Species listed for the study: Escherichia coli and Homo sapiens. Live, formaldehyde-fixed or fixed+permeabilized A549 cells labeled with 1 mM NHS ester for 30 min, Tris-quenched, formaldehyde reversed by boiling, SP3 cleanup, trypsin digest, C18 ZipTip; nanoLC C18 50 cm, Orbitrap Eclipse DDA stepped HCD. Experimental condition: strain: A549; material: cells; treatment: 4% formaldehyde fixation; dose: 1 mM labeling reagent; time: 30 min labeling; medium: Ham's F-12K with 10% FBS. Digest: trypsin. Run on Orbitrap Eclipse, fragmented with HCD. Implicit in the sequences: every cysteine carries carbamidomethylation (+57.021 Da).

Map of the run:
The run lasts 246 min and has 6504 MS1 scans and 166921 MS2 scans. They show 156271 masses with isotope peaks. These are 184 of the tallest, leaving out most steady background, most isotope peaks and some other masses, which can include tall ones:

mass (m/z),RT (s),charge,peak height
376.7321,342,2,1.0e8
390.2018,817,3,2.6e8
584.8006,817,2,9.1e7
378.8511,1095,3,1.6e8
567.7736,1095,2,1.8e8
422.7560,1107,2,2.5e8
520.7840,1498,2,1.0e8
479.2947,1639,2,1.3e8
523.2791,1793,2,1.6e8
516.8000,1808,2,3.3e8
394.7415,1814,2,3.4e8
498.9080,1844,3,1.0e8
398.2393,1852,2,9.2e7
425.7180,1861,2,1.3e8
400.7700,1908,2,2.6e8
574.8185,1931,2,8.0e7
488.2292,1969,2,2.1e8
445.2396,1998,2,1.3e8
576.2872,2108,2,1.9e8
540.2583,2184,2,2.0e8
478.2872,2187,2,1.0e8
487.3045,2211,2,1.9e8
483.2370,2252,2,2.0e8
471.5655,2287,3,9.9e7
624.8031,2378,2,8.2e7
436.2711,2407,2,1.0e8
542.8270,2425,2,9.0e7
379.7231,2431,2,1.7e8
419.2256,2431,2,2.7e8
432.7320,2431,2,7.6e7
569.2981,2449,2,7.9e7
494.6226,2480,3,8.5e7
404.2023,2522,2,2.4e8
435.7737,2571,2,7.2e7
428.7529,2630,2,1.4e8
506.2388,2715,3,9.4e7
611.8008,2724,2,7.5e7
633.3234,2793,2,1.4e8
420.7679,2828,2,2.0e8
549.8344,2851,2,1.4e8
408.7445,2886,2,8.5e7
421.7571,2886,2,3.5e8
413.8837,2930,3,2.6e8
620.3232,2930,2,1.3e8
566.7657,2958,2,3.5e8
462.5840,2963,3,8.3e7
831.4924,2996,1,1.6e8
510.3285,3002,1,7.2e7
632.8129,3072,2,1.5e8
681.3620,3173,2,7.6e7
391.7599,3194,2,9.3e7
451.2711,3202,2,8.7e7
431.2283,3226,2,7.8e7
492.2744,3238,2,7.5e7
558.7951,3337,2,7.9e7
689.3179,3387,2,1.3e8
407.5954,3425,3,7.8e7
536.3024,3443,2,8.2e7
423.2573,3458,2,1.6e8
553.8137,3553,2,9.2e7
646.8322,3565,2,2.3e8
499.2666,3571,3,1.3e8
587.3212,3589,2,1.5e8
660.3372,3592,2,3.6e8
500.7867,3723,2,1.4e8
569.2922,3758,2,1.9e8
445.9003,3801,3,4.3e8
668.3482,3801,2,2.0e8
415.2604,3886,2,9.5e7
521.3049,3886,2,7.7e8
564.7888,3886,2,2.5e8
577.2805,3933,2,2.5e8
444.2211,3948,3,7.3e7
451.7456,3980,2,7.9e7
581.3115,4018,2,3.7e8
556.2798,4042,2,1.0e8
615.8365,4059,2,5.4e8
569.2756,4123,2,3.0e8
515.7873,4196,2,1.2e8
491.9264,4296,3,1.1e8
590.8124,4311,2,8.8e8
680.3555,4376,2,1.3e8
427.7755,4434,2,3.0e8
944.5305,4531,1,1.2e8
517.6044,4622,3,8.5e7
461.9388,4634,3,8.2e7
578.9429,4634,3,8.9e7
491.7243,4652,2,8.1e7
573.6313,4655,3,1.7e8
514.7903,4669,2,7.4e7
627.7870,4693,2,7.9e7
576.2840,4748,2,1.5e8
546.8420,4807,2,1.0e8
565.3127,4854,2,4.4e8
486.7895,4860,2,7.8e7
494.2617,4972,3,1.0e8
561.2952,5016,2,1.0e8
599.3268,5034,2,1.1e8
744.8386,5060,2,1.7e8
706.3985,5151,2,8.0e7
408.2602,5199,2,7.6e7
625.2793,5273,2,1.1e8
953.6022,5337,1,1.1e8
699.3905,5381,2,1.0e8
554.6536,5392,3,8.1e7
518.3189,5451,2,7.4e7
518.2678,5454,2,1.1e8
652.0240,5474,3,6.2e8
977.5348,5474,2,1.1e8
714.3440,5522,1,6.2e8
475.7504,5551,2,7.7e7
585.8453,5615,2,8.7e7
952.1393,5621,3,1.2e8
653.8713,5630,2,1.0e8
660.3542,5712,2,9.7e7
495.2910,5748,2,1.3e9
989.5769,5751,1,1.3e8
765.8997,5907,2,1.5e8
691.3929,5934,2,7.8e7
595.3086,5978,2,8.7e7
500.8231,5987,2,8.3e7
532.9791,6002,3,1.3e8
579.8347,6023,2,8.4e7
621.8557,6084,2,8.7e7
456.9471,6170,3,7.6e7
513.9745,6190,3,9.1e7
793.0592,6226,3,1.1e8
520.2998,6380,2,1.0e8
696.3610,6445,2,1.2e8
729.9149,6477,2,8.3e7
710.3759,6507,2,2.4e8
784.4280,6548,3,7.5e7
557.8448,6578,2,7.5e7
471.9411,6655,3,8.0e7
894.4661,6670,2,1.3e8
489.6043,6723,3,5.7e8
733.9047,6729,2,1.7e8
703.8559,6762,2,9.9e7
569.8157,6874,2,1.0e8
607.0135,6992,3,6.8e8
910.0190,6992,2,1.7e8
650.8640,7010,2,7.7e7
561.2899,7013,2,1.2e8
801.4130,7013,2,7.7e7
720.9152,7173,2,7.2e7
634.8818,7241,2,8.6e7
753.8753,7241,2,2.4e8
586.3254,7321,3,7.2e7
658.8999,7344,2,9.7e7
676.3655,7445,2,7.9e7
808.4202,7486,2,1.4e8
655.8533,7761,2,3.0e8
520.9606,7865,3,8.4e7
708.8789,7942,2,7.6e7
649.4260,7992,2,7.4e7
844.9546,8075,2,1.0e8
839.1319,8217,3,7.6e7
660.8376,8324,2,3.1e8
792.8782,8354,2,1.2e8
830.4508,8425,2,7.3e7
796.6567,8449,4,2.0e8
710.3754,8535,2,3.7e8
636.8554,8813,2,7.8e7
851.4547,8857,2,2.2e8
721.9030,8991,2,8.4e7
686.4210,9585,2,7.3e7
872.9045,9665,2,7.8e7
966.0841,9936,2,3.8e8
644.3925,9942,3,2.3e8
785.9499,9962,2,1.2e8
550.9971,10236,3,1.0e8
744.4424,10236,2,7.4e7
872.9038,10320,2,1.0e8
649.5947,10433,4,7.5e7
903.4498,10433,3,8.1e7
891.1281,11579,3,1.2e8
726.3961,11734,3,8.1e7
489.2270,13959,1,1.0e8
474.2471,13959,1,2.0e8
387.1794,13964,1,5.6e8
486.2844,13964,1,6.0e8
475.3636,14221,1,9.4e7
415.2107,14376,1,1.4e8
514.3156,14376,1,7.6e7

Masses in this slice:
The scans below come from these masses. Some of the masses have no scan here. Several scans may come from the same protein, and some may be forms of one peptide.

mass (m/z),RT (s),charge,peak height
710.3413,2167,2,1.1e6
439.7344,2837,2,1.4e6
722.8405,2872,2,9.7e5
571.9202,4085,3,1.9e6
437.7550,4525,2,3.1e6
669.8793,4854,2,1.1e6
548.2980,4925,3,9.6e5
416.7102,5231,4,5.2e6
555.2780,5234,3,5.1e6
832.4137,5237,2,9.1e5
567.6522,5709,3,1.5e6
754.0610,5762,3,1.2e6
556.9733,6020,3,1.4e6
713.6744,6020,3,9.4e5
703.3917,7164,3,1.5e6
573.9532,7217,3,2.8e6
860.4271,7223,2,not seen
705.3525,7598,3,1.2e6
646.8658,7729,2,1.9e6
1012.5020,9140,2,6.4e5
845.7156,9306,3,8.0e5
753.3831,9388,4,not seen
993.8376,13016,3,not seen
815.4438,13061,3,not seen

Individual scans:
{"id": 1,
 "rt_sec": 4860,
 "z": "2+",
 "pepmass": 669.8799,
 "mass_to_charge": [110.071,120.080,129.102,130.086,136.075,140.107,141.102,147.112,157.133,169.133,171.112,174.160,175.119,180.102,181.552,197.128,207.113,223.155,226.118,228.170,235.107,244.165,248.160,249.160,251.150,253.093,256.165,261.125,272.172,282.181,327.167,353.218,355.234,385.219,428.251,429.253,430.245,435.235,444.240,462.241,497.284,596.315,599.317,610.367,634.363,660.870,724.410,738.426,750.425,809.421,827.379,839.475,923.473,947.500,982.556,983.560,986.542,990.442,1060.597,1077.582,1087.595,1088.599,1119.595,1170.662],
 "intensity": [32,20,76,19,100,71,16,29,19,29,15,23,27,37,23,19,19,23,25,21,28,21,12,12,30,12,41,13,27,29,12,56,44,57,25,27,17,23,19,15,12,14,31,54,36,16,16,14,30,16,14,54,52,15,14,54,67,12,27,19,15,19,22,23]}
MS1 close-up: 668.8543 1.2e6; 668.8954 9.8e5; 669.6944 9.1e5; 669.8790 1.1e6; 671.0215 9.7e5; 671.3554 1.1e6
Candidates:
1. APK[Propionyl]FTQPLQPR - 90%
From: Discoidin, CUB and LCCL domain-containing protein 2 (DCBLD2, Q96PD2)
Interpreted peaks: 986.542 y8+ | 353.218 b3+ | 839.475 y7+ | 610.367 y5+ | 634.363 y10++ | 429.253 internal-PK[Propionyl]F | 272.172 y2+ | 175.119 y1+ | 1170.662 y9+ | 120.080 Imm-F | 141.102 a2+ | 809.421 b7-NH3+ | 660.870 precursor-H2O++ | 738.426 y6+ | 327.167 internal-TQP

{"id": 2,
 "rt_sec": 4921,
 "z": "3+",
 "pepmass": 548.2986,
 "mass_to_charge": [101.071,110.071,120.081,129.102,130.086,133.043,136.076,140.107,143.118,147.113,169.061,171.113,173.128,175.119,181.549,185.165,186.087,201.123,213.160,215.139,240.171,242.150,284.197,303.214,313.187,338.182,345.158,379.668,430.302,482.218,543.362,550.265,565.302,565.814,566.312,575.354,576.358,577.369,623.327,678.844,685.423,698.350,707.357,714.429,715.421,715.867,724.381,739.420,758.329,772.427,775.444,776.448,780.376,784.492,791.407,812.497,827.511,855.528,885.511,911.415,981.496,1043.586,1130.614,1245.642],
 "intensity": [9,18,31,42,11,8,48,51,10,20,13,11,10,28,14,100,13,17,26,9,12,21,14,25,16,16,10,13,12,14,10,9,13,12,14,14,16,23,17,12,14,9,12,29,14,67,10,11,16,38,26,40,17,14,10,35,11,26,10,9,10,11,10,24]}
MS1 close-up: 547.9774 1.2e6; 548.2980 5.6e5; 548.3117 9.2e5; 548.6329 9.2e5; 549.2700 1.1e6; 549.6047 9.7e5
Candidates:
1. VIGQDSSEIHFK[Propionyl]VK - 85%
From: Small ubiquitin-related modifier 1 (SUMO1, P63165) (or a close relative)
Interpreted peaks: 185.165 a2+ | 715.867 y12++ | 129.102 y1-H2O+ | 120.081 Imm-F | 714.429 y5+ | 213.160 b2+ | 1245.642 y10+ | 577.369 y4+ | 147.113 y1+ | 110.071 Imm-H | 623.327 y10++ | 566.312 y9++ isotope | 565.814 y9++ | 707.357 y12-NH3++ | 678.844 y11-NH3++ | 430.302 y3+ | 130.086 y1-NH3+ | 1043.586 y8+ | 827.511 y6+ | 1130.614 y9+ | 101.071 Imm-Q

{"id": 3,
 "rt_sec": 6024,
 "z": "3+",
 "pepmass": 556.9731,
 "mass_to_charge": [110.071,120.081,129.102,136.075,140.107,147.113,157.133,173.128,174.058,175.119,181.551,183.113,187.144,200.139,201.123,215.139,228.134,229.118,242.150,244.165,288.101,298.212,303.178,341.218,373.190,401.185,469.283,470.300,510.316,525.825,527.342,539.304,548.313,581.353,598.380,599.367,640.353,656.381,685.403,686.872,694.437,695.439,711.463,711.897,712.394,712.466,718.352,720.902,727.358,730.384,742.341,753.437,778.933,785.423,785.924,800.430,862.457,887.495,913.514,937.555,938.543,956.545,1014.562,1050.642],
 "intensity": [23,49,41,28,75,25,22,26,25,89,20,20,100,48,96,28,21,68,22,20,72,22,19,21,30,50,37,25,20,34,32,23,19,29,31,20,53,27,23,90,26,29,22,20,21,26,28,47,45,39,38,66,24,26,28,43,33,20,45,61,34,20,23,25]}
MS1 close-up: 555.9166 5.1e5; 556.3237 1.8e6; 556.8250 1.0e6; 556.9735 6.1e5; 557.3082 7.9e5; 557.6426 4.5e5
Candidates:
1. VEENFLK[Propionyl]LTHVQR - 90%
From: PAT complex subunit CCDC47 (CCDC47, Q96A33)
Interpreted peaks: 201.123 a2+ | 175.119 y1+ | 229.118 b2+ | 753.437 y6+ | 937.555 y7+ | 640.353 y5+ | 120.081 Imm-F | 720.902 y11++ | 469.283 y7++ | 525.825 y8++ | 785.924 y12++ isotope | 656.381 y10++ | 785.423 y12++ | 1050.642 y8+ | 539.304 y4+ | 110.071 Imm-H | 712.394 y11-NH3++ | 711.897 y11-H2O++ | 303.178 y2+

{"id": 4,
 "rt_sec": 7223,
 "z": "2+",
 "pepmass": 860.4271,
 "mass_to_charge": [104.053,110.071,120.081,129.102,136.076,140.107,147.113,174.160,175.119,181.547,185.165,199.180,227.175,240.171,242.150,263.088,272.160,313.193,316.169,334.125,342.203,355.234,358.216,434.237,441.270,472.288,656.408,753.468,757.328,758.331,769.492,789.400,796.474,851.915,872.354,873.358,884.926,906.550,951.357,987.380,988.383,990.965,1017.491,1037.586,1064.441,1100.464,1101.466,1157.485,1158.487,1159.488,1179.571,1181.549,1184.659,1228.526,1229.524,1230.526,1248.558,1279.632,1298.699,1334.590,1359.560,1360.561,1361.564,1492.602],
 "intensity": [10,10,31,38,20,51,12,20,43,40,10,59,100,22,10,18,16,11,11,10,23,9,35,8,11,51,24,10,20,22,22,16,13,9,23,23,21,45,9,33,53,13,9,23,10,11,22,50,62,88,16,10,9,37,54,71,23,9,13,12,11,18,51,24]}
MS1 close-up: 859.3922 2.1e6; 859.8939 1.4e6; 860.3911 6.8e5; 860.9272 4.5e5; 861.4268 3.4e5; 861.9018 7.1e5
Candidates:
1. GGFCNFMHLK[Propionyl]PISR - 90%
From: Splicing factor U2AF 35 kDa subunit (U2AF1, Q01081)
Interpreted peaks: 472.288 y4+ | 906.550 y7+ | 175.119 y1+ | 120.081 Imm-F | 656.408 y5+ | 1248.558 b10+ | 1037.586 y8+ | 769.492 y6+ | 1298.699 y10+ | 104.053 Imm-M | 1064.441 b9+ | 110.071 Imm-H | 1184.659 y9+ | 851.915 precursor-NH3++ | 951.357 b8+

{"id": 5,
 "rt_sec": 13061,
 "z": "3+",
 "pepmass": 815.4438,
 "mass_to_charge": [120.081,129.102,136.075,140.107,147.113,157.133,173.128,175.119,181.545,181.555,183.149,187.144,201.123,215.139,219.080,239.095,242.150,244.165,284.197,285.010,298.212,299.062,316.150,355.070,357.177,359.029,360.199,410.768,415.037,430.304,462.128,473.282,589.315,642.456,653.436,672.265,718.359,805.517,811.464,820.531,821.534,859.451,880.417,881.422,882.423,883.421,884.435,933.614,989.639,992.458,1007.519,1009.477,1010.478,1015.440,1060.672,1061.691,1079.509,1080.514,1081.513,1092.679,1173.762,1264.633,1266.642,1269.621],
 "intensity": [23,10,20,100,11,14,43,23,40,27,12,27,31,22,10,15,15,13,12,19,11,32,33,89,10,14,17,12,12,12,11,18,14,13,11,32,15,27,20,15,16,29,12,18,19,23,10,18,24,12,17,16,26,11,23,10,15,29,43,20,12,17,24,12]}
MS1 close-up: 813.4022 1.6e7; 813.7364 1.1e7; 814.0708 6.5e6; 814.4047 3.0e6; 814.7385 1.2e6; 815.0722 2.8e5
Candidates:
1. TLEPICDADPSALAK[Propionyl]YVLALVK via the M+1 peak - 40%
From: RNA-binding protein 26 (RBM26, Q5T8P6), if the peptide is right
Interpreted peaks: 187.144 a2+ | 805.517 y7+ | 989.639 y8+ | 1060.672 y9+ | 215.139 b2+ | 136.075 Imm-Y | 1007.519 b18++ | 642.456 y6+ | 1173.762 y10+ | 430.304 y4+ | 1015.440 b9+ | 147.113 y1+ | 129.102 y1-H2O+

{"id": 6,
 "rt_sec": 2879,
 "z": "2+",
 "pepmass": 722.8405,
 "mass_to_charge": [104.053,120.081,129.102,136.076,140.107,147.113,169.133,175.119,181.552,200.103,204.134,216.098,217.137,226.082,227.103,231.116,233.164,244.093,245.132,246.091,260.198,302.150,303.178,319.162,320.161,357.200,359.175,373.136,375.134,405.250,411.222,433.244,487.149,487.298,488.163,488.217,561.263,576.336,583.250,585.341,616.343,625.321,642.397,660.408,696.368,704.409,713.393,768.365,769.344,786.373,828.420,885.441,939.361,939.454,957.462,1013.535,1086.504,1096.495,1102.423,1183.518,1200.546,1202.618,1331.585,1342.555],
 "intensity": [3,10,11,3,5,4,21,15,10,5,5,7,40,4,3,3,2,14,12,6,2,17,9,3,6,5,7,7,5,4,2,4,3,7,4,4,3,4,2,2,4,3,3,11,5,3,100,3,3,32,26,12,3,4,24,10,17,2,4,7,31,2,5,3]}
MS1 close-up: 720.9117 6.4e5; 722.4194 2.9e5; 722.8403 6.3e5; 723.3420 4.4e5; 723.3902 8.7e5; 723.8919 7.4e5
Candidates:
1. IMNEEDPEK[Propionyl]QR - 90%
From: PAT complex subunit CCDC47 (CCDC47, Q96A33)
Interpreted peaks: 713.393 y5+ | 217.137 a2+ | 1200.546 y9+ | 828.420 y6+ | 957.462 y7+ | 1086.504 y8+ | 175.119 y1+ | 244.093 internal-NE | 245.132 b2+ | 303.178 y2+ | 1183.518 y9-NH3+ | 359.175 b3+ | 487.298 y3+ | 373.136 internal-NEE | 216.098 internal-NE-CO | 246.091 internal-MN | 1331.585 y10+ | 375.134 internal-MNE | 696.368 y5-NH3+ | 357.200 y5++ | 488.163 internal-NEED | 616.343 y4+ | 226.082 internal-NE-H2O | 939.454 y7-H2O+ | 488.217 b4+ | 104.053 Imm-M | 227.103 internal-PE | 411.222 internal-PEK[Propionyl]

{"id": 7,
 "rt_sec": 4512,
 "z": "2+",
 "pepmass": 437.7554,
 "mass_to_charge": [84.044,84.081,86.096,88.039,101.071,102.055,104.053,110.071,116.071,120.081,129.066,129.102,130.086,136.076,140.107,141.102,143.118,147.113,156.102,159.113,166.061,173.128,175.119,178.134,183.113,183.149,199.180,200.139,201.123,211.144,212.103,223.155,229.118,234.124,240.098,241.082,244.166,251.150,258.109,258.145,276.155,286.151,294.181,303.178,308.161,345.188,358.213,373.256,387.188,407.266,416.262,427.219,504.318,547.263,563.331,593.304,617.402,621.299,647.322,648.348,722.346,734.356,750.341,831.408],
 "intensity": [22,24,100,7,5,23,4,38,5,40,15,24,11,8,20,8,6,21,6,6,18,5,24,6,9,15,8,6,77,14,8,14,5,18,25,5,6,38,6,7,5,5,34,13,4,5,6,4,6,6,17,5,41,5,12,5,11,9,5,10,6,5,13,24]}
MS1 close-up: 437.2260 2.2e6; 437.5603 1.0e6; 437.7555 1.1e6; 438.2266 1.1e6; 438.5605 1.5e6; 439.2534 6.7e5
Candidates:
1. EQLPIFK - 98%
From: Transcription factor A, mitochondrial (TFAM, Q00059)
Interpreted peaks: 86.096 Imm-L/I | 504.318 y4+ | 120.081 Imm-F | 294.181 y2+ | 240.098 b2-H2O+ | 129.102 y1-H2O+ | 84.081 Imm-K-NH3 | 102.055 a1+ | 84.044 Imm-E-H2O | 147.113 y1+ | 130.086 y1-NH3+ | 617.402 y5+ | 358.213 internal-PIF | 407.266 y3+ | 258.109 b2+ | 241.082 b2-NH3+ | 101.071 Imm-Q
Likely interfering peptide: STRFEEFLQR/3 at m/z 438.23, with 175.119 y1+ | 303.178 y2+ | 345.188 b3+ | 416.262 y3+ | 563.331 y4+ | 621.299 b5+ | 750.341 b6+

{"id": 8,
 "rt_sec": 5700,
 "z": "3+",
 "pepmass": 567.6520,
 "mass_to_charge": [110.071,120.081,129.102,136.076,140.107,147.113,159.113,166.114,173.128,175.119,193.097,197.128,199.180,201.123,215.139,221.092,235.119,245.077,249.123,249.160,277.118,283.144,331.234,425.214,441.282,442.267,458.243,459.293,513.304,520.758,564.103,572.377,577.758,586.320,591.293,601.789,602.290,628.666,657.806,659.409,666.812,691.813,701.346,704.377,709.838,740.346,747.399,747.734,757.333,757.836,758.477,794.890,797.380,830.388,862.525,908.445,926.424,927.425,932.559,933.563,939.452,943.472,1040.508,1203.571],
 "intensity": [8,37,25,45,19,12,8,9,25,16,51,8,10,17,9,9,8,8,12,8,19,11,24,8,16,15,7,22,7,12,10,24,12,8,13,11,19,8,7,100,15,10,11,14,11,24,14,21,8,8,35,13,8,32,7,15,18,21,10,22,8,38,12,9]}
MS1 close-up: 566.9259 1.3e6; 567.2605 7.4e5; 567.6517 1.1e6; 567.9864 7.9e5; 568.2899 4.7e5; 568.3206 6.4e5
Candidates:
1. SKQLEDELVSLQK[Propionyl]K - 90%
From: Tropomyosin alpha-1 chain (TPM1, P09493)
Interpreted peaks: 659.409 y5+ | 943.472 b8+ | 758.477 y6+ | 830.388 b7+ | 129.102 y1-H2O+ | 331.234 y2+ | 572.377 y4+ | 459.293 y3+ | 441.282 y3-H2O+ | 442.267 y3-NH3+ | 147.113 y1+ | 701.346 b6+ | 586.320 b5+ | 513.304 internal-SLQK[Propionyl]

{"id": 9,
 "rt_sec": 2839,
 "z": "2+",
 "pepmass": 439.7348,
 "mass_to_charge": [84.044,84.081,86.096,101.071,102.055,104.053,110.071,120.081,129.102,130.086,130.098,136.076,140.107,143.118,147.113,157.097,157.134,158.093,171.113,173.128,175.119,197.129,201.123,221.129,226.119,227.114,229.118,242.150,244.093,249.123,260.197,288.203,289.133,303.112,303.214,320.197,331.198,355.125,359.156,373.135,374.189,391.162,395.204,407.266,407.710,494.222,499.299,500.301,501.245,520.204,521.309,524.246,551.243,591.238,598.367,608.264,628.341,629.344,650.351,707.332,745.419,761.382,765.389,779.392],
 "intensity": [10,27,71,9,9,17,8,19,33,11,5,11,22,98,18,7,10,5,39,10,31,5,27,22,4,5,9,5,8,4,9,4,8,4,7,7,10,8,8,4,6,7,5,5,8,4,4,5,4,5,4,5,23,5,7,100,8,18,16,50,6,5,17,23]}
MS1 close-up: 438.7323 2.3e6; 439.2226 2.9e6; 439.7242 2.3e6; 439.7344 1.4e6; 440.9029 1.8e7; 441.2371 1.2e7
Compared with scan 3, this peptide measures about 790.44 Da lighter. Recurring here: scan 3's b2+. Shifted by that mass: scan 3's y7+ to 147.113 (y1+ here), y8+ to 260.197 (y2+ here).
Candidates:
1. VEENFLK - 99%
From: PAT complex subunit CCDC47 (CCDC47, Q96A33)
Interpreted peaks: 86.096 Imm-L/I | 129.102 y1-H2O+ | 201.123 a2+ | 84.081 Imm-K-NH3 | 779.392 y6+ | 120.081 Imm-F | 147.113 y1+ | 650.351 y5+ | 130.086 y1-NH3+ | 84.044 Imm-E-H2O | 102.055 Imm-E | 260.197 y2+ | 229.118 b2+ | 355.125 internal-EEN-H2O | 391.162 internal-ENF | 407.266 y3+ | 761.382 y6-H2O+ | 520.204 internal-EENF | 521.309 y4+ | 373.135 internal-EEN
Likely interfering peptide: GIVGGGMMR/2 at m/z 439.22, with 171.113 b2+ | 175.119 y1+ | 494.222 y4+ | 551.243 y5+ | 608.264 y6+ | 707.332 y7+

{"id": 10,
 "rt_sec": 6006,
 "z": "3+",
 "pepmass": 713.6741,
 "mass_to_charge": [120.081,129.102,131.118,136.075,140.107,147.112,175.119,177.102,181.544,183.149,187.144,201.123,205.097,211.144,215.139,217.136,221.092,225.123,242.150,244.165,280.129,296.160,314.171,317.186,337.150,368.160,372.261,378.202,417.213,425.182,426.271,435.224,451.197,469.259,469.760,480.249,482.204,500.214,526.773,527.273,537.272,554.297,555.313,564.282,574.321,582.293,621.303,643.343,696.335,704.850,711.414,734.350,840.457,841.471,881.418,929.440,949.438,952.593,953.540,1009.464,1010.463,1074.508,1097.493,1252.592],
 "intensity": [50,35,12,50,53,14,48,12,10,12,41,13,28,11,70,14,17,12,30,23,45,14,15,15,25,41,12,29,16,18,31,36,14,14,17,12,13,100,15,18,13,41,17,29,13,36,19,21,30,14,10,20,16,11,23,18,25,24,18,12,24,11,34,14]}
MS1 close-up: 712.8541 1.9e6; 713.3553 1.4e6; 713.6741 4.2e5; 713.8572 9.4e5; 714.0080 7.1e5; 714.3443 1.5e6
Candidates:
1. LQK[Propionyl]EMQDLSEFCSDKPK - 90%
From: PAT complex subunit CCDC47 (CCDC47, Q96A33)
Interpreted peaks: 120.081 Imm-F | 129.102 y1-H2O+ | 1097.493 y9+ | 426.271 b3+ | 242.150 b2+ | 949.438 y15++ | 1010.463 y8+ | 244.165 y2+ | 881.418 y7+ | 734.350 y6+ | 929.440 b7+ | 555.313 b4+ | 147.112 y1+ | 574.321 y5+ | 225.123 b2-NH3+ | 372.261 y3+

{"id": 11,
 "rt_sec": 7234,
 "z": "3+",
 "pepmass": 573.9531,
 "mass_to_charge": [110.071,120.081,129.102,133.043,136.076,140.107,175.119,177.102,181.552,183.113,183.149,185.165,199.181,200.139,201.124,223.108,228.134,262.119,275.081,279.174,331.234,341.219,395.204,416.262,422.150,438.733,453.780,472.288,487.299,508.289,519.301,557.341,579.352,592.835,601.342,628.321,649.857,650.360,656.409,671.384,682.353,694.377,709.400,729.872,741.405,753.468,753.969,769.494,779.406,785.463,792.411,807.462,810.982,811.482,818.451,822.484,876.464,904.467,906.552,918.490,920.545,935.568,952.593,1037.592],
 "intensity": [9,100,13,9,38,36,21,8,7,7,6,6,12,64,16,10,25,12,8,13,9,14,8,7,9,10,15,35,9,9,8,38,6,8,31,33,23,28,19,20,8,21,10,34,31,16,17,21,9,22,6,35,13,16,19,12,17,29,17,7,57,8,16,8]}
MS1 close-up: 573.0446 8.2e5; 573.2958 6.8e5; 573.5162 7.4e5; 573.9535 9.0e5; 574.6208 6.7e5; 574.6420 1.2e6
Same neutral mass as scan 4, at another charge and at about the same time. Shared peaks include that scan's y1+, y4+, y5+, y6+, y7+ and y8+.
Candidates:
1. GGFCNFMHLK[Propionyl]PISR - 90%
From: Splicing factor U2AF 35 kDa subunit (U2AF1, Q01081)
Interpreted peaks: 120.081 Imm-F | 472.288 y4+ | 729.872 y11++ | 650.360 y10++ isotope | 228.134 y4-NH3++ | 649.857 y10++ | 175.119 y1+ | 769.494 y6+ | 656.409 y5+ | 906.552 y7+ | 453.780 y7++ | 262.119 b3+ | 422.150 b4+ | 110.071 Imm-H | 133.043 Imm-C(cam) | 592.835 y9++ | 519.301 y8++ | 1037.592 y8+

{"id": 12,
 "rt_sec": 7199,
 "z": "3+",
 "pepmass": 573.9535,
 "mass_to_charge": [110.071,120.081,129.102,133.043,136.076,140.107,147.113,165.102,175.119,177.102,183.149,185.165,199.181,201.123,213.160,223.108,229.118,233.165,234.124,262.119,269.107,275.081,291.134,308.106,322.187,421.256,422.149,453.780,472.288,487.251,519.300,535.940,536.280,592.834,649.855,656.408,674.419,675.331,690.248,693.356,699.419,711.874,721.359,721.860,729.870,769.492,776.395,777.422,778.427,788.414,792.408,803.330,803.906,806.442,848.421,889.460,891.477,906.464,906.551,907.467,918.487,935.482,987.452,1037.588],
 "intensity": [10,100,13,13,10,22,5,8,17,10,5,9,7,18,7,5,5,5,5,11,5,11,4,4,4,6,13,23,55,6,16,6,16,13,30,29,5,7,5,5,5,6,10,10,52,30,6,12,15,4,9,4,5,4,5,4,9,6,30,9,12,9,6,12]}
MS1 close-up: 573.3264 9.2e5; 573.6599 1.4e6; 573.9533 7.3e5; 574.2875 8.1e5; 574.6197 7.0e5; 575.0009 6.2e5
Same neutral mass as scan 4, in a different charge state and at about the same time. Recurring here: that scan's y1+, y4+, y5+, y6+, y7+ and y8+.
Candidates:
1. GGFCNFMHLK[Propionyl]PISR - 90%
From: Splicing factor U2AF 35 kDa subunit (U2AF1, Q01081)
Interpreted peaks: 120.081 Imm-F | 472.288 y4+ | 729.870 y11++ | 906.551 y7+ | 649.855 y10++ | 769.492 y6+ | 656.408 y5+ | 453.780 y7++ | 201.123 internal-IS | 175.119 y1+ | 519.300 y8++ | 422.149 b4+ | 592.834 y9++ | 133.043 Imm-C(cam) | 1037.588 y8+ | 262.119 b3+ | 275.081 internal-CN | 721.860 y11-NH3++ isotope | 721.359 y11-NH3++ | 110.071 Imm-H | 535.940 y12+++ | 234.124 a3+ | 269.107 internal-MH | 308.106 internal-FC

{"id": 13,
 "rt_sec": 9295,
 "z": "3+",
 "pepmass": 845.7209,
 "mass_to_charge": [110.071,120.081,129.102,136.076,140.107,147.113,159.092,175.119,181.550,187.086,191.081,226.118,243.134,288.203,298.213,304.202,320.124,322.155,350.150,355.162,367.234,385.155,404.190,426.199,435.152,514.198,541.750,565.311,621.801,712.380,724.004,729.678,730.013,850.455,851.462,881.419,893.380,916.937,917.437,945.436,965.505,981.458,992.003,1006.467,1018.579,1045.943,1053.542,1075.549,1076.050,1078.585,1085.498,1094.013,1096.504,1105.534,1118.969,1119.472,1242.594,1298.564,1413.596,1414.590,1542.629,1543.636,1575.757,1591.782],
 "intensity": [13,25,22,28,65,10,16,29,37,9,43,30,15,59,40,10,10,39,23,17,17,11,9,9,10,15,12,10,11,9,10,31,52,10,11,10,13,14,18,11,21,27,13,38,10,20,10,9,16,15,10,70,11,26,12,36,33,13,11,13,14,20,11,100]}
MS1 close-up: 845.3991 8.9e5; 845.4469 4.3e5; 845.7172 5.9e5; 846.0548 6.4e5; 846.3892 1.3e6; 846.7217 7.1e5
Candidates:
1. IK[Propionyl]FGDFDIEDSDSCHFNYLR via the M+1 peak - 40%
From: Discoidin, CUB and LCCL domain-containing protein 2 (DCBLD2, Q96PD2), if the peptide is right
Interpreted peaks: 288.203 y2+ | 298.213 b2+ | 1119.472 y18++ isotope | 175.119 y1+ | 136.076 Imm-Y | 120.081 Imm-F | 1543.636 y12+ isotope | 1542.629 y12+ | 1298.564 y10+ | 1414.590 y11+ isotope | 110.071 Imm-H | 1118.969 y18++ | 1096.504 y8+ | 1413.596 y11+ | 565.311 y4+ | 712.380 y5+

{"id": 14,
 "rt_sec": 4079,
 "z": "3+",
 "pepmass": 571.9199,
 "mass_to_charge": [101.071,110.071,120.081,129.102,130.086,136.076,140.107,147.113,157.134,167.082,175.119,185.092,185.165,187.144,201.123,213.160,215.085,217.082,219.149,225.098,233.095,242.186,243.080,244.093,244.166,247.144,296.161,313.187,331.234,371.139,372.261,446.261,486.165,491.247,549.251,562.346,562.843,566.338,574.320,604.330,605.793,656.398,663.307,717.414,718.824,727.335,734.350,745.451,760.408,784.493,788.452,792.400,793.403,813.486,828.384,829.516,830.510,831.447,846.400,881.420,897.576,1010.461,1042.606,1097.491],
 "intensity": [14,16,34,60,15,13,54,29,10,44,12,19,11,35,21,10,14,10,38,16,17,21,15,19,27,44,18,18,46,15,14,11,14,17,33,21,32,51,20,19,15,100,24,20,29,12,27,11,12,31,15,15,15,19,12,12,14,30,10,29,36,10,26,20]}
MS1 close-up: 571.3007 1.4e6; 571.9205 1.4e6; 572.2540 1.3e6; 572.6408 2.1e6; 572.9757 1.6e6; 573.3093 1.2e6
Against scan 10, the neutral mass is about 425.26 Da lighter. Recurring here: that scan's y1+, y2+, y3+, y5+, y6+, y7+, y8+ and y9+.
Candidates:
1. EMQDLSEFCSDKPK - 99%
From: PAT complex subunit CCDC47 (CCDC47, Q96A33)
Interpreted peaks: 129.102 y1-H2O+ | 120.081 Imm-F | 549.251 y9++ | 881.420 y7+ | 147.113 y1+ | 718.824 y12-NH3++ | 734.350 y6+ | 244.166 y2+ | 663.307 y11++ | 574.320 y5+ | 1097.491 y9+ | 233.095 a2+ | 371.139 b3-H2O+ | 243.080 b2-H2O+ | 130.086 y1-NH3+ | 605.793 y10++ | 101.071 Imm-Q | 372.261 y3+ | 486.165 b4-H2O+ | 727.335 y12++ | 1010.461 y8+
Likely interfering peptide: TLSHPQQMALLDQTK/3 at m/z 570.97, with 491.247 y4+ | 604.330 y5+ | 717.414 y6+ | 788.452 y7+ | 792.400 b7+

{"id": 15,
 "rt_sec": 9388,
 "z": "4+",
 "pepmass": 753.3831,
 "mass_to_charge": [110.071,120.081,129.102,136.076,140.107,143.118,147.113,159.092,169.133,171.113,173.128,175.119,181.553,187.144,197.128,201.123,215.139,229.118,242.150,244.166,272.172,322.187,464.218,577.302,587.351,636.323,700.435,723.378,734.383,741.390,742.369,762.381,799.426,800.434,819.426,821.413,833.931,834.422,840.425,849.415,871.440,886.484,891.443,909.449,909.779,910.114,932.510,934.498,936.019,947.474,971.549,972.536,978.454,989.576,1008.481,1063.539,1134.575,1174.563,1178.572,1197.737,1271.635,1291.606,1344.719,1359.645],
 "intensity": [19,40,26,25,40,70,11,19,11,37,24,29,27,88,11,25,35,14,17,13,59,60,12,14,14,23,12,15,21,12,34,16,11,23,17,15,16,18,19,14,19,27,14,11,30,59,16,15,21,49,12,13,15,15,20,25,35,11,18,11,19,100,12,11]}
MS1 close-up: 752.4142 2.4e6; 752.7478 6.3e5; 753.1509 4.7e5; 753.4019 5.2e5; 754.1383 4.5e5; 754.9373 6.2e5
Candidates:
1. AVIDLNNRWFN[Deamidated]GQPIHAELSPVTDFR - 95%
From: Splicing factor U2AF 35 kDa subunit (U2AF1, Q01081)
Interpreted peaks: 143.118 a2+ | 322.187 y2+ | 910.114 y23+++ isotope | 947.474 y24+++ | 120.081 Imm-F | 171.113 b2+ | 1134.575 y10+ | 909.779 y23+++ | 175.119 y1+ | 1063.539 y9+ | 636.323 y11++ | 734.383 y6+ | 159.092 Imm-W | 110.071 Imm-H | 1271.635 y11+ | 871.440 y22+++ | 833.931 y15++ | 821.413 y7+ | 934.498 y8+ | 891.443 y16++ | 741.390 y13++

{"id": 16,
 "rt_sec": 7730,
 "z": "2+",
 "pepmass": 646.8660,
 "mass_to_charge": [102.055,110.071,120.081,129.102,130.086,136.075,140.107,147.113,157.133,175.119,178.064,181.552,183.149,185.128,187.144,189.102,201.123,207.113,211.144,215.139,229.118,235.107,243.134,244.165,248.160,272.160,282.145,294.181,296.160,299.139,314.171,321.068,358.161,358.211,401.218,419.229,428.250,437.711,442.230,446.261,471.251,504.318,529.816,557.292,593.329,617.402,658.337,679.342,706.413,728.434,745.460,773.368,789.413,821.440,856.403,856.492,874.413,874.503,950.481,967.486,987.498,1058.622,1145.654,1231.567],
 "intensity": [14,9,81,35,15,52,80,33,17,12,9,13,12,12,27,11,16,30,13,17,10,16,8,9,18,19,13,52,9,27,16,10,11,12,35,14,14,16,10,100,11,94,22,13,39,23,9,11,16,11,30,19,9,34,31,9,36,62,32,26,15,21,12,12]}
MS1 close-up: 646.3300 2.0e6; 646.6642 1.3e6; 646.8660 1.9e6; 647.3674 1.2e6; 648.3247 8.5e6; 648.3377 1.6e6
Relative to scan 7, the neutral mass is about 418.22 Da heavier. Recurring here: that scan's y1+, y2+, y4+ and y5+.
Candidates:
1. FSK[Propionyl]EQLPIFK - 90%
From: Transcription factor A, mitochondrial (TFAM, Q00059)
Interpreted peaks: 504.318 y4+ | 120.081 Imm-F | 874.503 y7+ | 294.181 y2+ | 129.102 y1-H2O+ | 401.218 b3-H2O+ | 147.113 y1+ | 745.460 y6+ | 207.113 a2+ | 617.402 y5+ | 529.816 y8++ | 1058.622 y8+ | 235.107 b2+ | 130.086 y1-NH3+ | 102.055 Imm-E | 419.229 b3+ | 358.211 internal-PIF | 1145.654 y9+ | 728.434 y6-NH3+ | 442.230 internal-K[Propionyl]EQ | 789.413 b6+ | 856.492 y7-H2O+

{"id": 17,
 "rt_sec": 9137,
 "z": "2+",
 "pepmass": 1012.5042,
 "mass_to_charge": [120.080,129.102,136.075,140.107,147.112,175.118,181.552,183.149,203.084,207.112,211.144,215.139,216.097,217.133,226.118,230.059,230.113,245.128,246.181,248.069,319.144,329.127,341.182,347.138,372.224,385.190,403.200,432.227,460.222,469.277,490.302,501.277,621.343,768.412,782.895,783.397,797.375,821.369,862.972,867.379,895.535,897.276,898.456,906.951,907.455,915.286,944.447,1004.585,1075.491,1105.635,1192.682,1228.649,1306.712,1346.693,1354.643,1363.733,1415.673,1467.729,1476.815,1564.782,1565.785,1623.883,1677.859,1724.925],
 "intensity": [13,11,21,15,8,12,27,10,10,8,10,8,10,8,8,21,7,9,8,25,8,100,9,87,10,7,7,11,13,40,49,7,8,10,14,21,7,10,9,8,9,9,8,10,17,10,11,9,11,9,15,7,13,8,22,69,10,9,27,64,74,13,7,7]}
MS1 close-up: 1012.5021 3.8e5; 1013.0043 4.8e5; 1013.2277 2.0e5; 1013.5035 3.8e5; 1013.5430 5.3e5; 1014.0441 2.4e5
Candidates:
1. CSVLPLSQNQEFMPFVK - 99%
From: Glycine--tRNA ligase (GARS1, P41250)
Interpreted peaks: 329.127 b3-H2O+ | 347.138 b3+ | 1565.785 y13+ isotope | 1564.782 y13+ | 490.302 y4+ | 248.069 b2+ | 1354.643 y11+ | 230.059 b2-H2O+ | 783.397 y13++ isotope | 782.895 y13++ | 120.080 Imm-F | 460.222 b4+ | 432.227 a4+ | 129.102 y1-H2O+ | 183.149 internal-LP-CO | 768.412 y6+ | 216.097 internal-SQ | 211.144 internal-LP | 245.128 internal-PF | 1467.729 y12+ | 319.144 a3+ | 147.112 y1+ | 621.343 y5+ | 246.181 y2+ | 217.133 internal-PF-CO | 1677.859 y14+

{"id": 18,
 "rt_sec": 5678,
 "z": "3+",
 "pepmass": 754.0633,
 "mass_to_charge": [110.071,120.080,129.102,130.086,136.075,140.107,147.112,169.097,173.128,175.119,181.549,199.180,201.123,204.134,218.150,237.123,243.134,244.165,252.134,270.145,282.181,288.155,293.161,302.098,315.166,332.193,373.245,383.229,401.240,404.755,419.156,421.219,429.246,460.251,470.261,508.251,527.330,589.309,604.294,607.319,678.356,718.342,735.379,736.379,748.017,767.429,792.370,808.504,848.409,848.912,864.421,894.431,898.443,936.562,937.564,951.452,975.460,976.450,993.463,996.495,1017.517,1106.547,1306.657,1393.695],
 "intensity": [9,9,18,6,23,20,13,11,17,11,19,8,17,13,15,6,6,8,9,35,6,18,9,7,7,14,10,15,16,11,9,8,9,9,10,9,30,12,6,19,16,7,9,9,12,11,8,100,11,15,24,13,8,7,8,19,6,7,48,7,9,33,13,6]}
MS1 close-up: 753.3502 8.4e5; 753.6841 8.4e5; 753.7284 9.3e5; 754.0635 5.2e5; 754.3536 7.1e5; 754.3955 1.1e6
Candidates:
1. GVHQSVATDGPSSTQPALPK[Propionyl]AR - 35%
From: NADH dehydrogenase [ubiquinone] iron-sulfur protein 7, mitochondrial (NDUFS7, O75251), if the peptide is right
Interpreted peaks: 808.504 y7+ | 527.330 y4+ | 129.102 a2+ | 175.119 y1+ | 404.755 y7++ | 110.071 Imm-H | 937.564 y8+ isotope | 936.562 y8+ | 315.166 internal-QSV | 282.181 internal-PAL

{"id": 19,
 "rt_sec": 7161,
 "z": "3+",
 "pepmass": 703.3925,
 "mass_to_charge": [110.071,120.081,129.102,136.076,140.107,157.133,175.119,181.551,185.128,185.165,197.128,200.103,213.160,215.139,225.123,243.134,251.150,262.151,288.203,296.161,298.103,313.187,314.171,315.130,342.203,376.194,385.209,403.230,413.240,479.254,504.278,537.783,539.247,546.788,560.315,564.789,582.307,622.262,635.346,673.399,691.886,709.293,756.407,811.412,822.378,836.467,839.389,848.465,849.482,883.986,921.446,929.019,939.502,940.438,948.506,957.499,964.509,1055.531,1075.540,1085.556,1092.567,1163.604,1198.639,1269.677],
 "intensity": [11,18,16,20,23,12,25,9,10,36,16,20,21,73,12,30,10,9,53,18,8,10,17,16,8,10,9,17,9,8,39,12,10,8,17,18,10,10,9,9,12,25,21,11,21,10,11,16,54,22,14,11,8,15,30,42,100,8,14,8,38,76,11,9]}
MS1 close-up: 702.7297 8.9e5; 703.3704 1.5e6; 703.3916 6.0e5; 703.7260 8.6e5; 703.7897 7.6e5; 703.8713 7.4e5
Candidates:
1. VLEAK[Propionyl]ELALQPKDDIVDR - 90%
From: Glycine--tRNA ligase (GARS1, P41250)
Interpreted peaks: 957.499 y8+ | 185.165 a2+ | 948.506 y16++ | 175.119 y1+ | 883.986 y15++ | 756.407 y13++ | 213.160 b2+ | 296.161 internal-LEA-H2O | 314.171 internal-LEA | 848.465 y14++ | 691.886 y12++ | 1198.639 y10+ | 313.187 internal-ALQ | 1269.677 y11+ | 635.346 y11++ | 413.240 b4+ | 385.209 internal-EAK[Propionyl] | 1085.556 y9+ | 342.203 b3+ | 479.254 y8++

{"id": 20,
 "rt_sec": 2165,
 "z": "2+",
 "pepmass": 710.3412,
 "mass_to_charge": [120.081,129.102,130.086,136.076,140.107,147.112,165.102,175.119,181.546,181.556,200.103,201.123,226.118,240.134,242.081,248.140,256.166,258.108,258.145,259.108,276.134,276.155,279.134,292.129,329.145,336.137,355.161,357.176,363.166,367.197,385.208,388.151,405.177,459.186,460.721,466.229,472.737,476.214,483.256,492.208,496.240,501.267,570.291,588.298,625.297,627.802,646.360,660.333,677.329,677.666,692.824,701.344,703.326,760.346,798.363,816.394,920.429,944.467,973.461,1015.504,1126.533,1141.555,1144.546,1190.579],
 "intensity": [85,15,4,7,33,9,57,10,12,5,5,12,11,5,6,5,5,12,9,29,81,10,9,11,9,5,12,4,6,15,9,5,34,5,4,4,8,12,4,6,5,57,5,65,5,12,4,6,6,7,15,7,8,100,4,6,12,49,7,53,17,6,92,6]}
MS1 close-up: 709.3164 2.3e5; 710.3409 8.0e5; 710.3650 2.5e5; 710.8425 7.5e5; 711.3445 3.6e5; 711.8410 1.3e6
Candidates:
1. FQEAK[Propionyl]GDSPQEK - 90%
From: Transcription factor A, mitochondrial (TFAM, Q00059)
Interpreted peaks: 760.346 y7+ | 120.081 Imm-F | 276.134 b2+ | 588.298 y5+ | 501.267 y4+ | 1015.504 y9+ | 944.467 y8+ | 405.177 b3+ | 259.108 b2-NH3+ | 367.197 internal-EAK[Propionyl]-H2O | 129.102 y1-H2O+ | 355.161 internal-PQE | 258.108 internal-QE | 476.214 b4+ | 627.802 y11-H2O++ | 226.118 internal-PQ | 276.155 y2+ | 147.112 y1+ | 329.145 internal-QEA | 385.208 internal-EAK[Propionyl] | 258.145 y2-H2O+ | 472.737 y8++ | 703.326 y6+ | 660.333 b5+ | 459.186 b4-NH3+ | 256.166 internal-AK[Propionyl] | 248.140 a2+ | 570.291 y5-H2O+ | 388.151 b3-NH3+ | 357.176 internal-K[Propionyl]GD | 130.086 y1-NH3+ | 483.256 y4-H2O+

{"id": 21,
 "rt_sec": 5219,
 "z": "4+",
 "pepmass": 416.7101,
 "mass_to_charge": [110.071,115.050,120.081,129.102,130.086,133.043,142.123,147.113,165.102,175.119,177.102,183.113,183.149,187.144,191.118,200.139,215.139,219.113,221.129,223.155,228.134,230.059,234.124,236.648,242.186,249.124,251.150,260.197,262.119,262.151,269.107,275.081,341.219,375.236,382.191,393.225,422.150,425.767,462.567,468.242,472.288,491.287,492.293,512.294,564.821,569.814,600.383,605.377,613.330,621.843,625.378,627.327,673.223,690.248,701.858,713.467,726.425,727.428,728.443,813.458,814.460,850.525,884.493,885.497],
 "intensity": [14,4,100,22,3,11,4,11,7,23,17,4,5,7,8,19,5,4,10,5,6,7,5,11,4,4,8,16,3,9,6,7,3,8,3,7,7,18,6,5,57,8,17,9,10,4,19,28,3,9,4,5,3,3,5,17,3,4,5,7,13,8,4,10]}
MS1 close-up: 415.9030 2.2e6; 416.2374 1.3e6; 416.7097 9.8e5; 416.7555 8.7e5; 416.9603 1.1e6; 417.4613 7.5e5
Against scan 11, this peptide measures about 56.03 Da lighter. Recurring here: scan 11's b3+, b4+, y1+ and y4+. Moved by the same mass, divided by the ion's charge: that scan's y5+ to 600.383, y6+ to 713.467, y7+ to 850.525, y7++ to 425.767, y8++ to 491.287.
Candidates:
1. GGFCNFMHLKPISR - 99%
From: Splicing factor U2AF 35 kDa subunit (U2AF1, Q01081)
Interpreted peaks: 120.081 Imm-F | 472.288 y4+ | 175.119 y1+ | 600.383 y5+ | 425.767 y7++ | 713.467 y6+ | 110.071 Imm-H | 133.043 Imm-C(cam) | 236.648 y4++ | 564.821 y9++ | 621.843 y10++ | 262.151 y2+ | 850.525 y7+ | 251.150 internal-HL | 491.287 y8++ | 375.236 y3+ | 422.150 b4+ | 275.081 internal-CN | 228.134 y4-NH3++ | 269.107 internal-MH | 468.242 y11+++ | 701.858 y11++ | 234.124 a3+ | 223.155 internal-HL-CO | 242.186 internal-LK | 115.050 b2+ | 613.330 y10-NH3++ | 382.191 internal-MHL | 262.119 b3+
Likely interfering peptide: LTFASTLSHLR/3 at m/z 415.90, with 215.139 b2+ | 512.294 y4+ | 625.378 y5+ | 726.425 y6+ | 813.458 y7+ | 884.493 y8+

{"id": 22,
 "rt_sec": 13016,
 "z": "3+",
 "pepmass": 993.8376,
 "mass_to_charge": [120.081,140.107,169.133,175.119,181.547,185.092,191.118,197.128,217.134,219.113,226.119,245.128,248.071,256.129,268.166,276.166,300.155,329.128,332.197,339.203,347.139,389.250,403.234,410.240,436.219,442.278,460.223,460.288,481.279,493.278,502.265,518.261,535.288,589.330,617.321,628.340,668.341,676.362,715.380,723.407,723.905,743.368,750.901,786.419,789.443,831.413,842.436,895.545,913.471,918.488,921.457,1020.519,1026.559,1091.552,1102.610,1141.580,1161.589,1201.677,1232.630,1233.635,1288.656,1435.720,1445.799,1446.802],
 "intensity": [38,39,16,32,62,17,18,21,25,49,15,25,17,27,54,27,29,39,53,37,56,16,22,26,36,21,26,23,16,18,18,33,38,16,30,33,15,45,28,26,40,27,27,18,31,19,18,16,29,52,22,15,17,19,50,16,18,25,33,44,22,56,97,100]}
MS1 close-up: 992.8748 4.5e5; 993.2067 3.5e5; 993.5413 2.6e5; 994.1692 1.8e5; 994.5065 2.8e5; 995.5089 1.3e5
Against scan 17, this peptide measures about 955.50 Da heavier. The peaks in common include scan 17's b2+, b3+ and b4+. Moved by the same mass: scan 17's y1+ to 1102.610 (y9+ here), y2+ to 1201.677 (y10+ here), y4+ to 1445.799 (y12+ here).
Candidates:
1. CSVLPLSQNQEFMPFVK[Propionyl]ELSEALTR - 90%
From: Glycine--tRNA ligase (GARS1, P41250)
Interpreted peaks: 1446.802 y12+ isotope | 1445.799 y12+ | 347.139 b3+ | 918.488 y8+ | 1102.610 y9+ | 676.362 y6+ | 723.905 y12++ isotope | 329.128 b3-H2O+ | 120.081 Imm-F | 175.119 y1+ | 789.443 y7+ | 276.166 y2+ | 460.223 b4+ | 723.407 y12++ | 1201.677 y10+ | 460.288 y4+ | 442.278 y4-H2O+ | 248.071 b2+ | 389.250 y3+ | 589.330 y5+ | 668.341 internal-PLSQNQ

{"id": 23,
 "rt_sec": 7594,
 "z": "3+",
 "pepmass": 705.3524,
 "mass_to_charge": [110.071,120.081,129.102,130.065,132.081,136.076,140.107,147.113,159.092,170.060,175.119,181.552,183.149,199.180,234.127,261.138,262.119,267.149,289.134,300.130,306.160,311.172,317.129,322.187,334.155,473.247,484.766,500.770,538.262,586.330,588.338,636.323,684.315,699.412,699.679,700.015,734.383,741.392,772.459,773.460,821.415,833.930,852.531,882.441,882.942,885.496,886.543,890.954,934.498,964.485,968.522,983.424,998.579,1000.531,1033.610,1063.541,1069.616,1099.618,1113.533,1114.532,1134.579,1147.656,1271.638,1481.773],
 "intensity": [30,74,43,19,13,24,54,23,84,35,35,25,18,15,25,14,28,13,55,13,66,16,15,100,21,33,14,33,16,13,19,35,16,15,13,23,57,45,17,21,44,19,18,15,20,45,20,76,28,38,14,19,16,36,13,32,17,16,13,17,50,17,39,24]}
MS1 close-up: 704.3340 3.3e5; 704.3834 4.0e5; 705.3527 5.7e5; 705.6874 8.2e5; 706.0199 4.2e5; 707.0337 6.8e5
Relative to scan 15, the neutral mass is about 896.47 Da lighter. The peaks in common include that scan's y7+, y8+, y9+, y10+, y11+, y11++, y13++ and y15++.
Candidates:
1. WFNGQPIHAELSPVTDFR - 99%
From: Splicing factor U2AF 35 kDa subunit (U2AF1, Q01081)
Interpreted peaks: 322.187 y2+ | 159.092 Imm-W | 890.954 y16++ | 120.081 Imm-F | 306.160 a2+ | 734.383 y6+ | 1134.579 y10+ | 741.392 y13++ | 821.415 y7+ | 1271.638 y11+ | 964.485 y17++ | 175.119 y1+ | 636.323 y11++ | 1063.541 y9+ | 110.071 Imm-H | 262.119 internal-FN | 934.498 y8+ | 1481.773 y13+ | 700.015 precursor-NH3+++ isotope | 334.155 b2+ | 882.942 y16-NH3++ isotope | 833.930 y15++ | 538.262 y4+ | 882.441 y16-NH3++ | 699.679 precursor-NH3+++ | 300.130 internal-NGQ

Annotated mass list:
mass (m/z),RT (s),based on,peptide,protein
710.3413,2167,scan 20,FQEAK[Propionyl]GDSPQEK,TFAM
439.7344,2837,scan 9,VEENFLK,CCDC47
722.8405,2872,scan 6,IMNEEDPEK[Propionyl]QR,CCDC47
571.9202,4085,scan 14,EMQDLSEFCSDKPK,CCDC47
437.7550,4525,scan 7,EQLPIFK,TFAM
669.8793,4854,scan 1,APK[Propionyl]FTQPLQPR,DCBLD2
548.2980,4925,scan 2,VIGQDSSEIHFK[Propionyl]VK,SUMO1 (or a close relative)
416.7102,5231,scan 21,GGFCNFMHLKPISR,U2AF1
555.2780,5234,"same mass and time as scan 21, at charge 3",GGFCNFMHLKPISR,U2AF1
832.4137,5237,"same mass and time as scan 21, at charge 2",GGFCNFMHLKPISR,U2AF1
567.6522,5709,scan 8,SKQLEDELVSLQK[Propionyl]K,TPM1
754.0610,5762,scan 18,GVHQSVATDGPSSTQPALPK[Propionyl]AR (only a guess),"NDUFS7, if the peptide is right"
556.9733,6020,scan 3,VEENFLK[Propionyl]LTHVQR,CCDC47
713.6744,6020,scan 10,LQK[Propionyl]EMQDLSEFCSDKPK,CCDC47
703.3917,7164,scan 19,VLEAK[Propionyl]ELALQPKDDIVDR,GARS1
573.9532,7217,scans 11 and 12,GGFCNFMHLK[Propionyl]PISR,U2AF1
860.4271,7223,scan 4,GGFCNFMHLK[Propionyl]PISR,U2AF1
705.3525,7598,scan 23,WFNGQPIHAELSPVTDFR,U2AF1
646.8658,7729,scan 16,FSK[Propionyl]EQLPIFK,TFAM
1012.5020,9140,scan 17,CSVLPLSQNQEFMPFVK,GARS1
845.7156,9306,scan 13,IK[Propionyl]FGDFDIEDSDSCHFNYLR via the M+1 peak (only a guess),"DCBLD2, if the peptide is right"
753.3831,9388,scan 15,AVIDLNNRWFN[Deamidated]GQPIHAELSPVTDFR,U2AF1
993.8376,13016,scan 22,CSVLPLSQNQEFMPFVK[Propionyl]ELSEALTR,GARS1
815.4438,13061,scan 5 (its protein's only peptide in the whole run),TLEPICDADPSALAK[Propionyl]YVLALVK via the M+1 peak (only a guess),"RBM26, if the peptide is right (rests on one peptide)"

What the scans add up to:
- Scans 3, 6, 9, 10 and 14: 5 peptides of PAT complex subunit CCDC47 (CCDC47, Q96A33). These scans cover residues 272-288, 413-425 and 444-454 of its 483 residues.
- Scans 4, 11, 12, 15, 21 and 23: 3 peptides of Splicing factor U2AF 35 kDa subunit (U2AF1, Q01081). These scans cover residues 126-151 and 166-179 of its 240 residues.
- Scans 7, 16 and 20: 3 peptides of Transcription factor A, mitochondrial (TFAM, Q00059). These scans cover residues 60-69 and 170-181 of its 246 residues.
- Scans 17, 19 and 22: 3 peptides of Glycine--tRNA ligase (GARS1, P41250). These scans cover residues 104-121 and 616-640 of its 739 residues.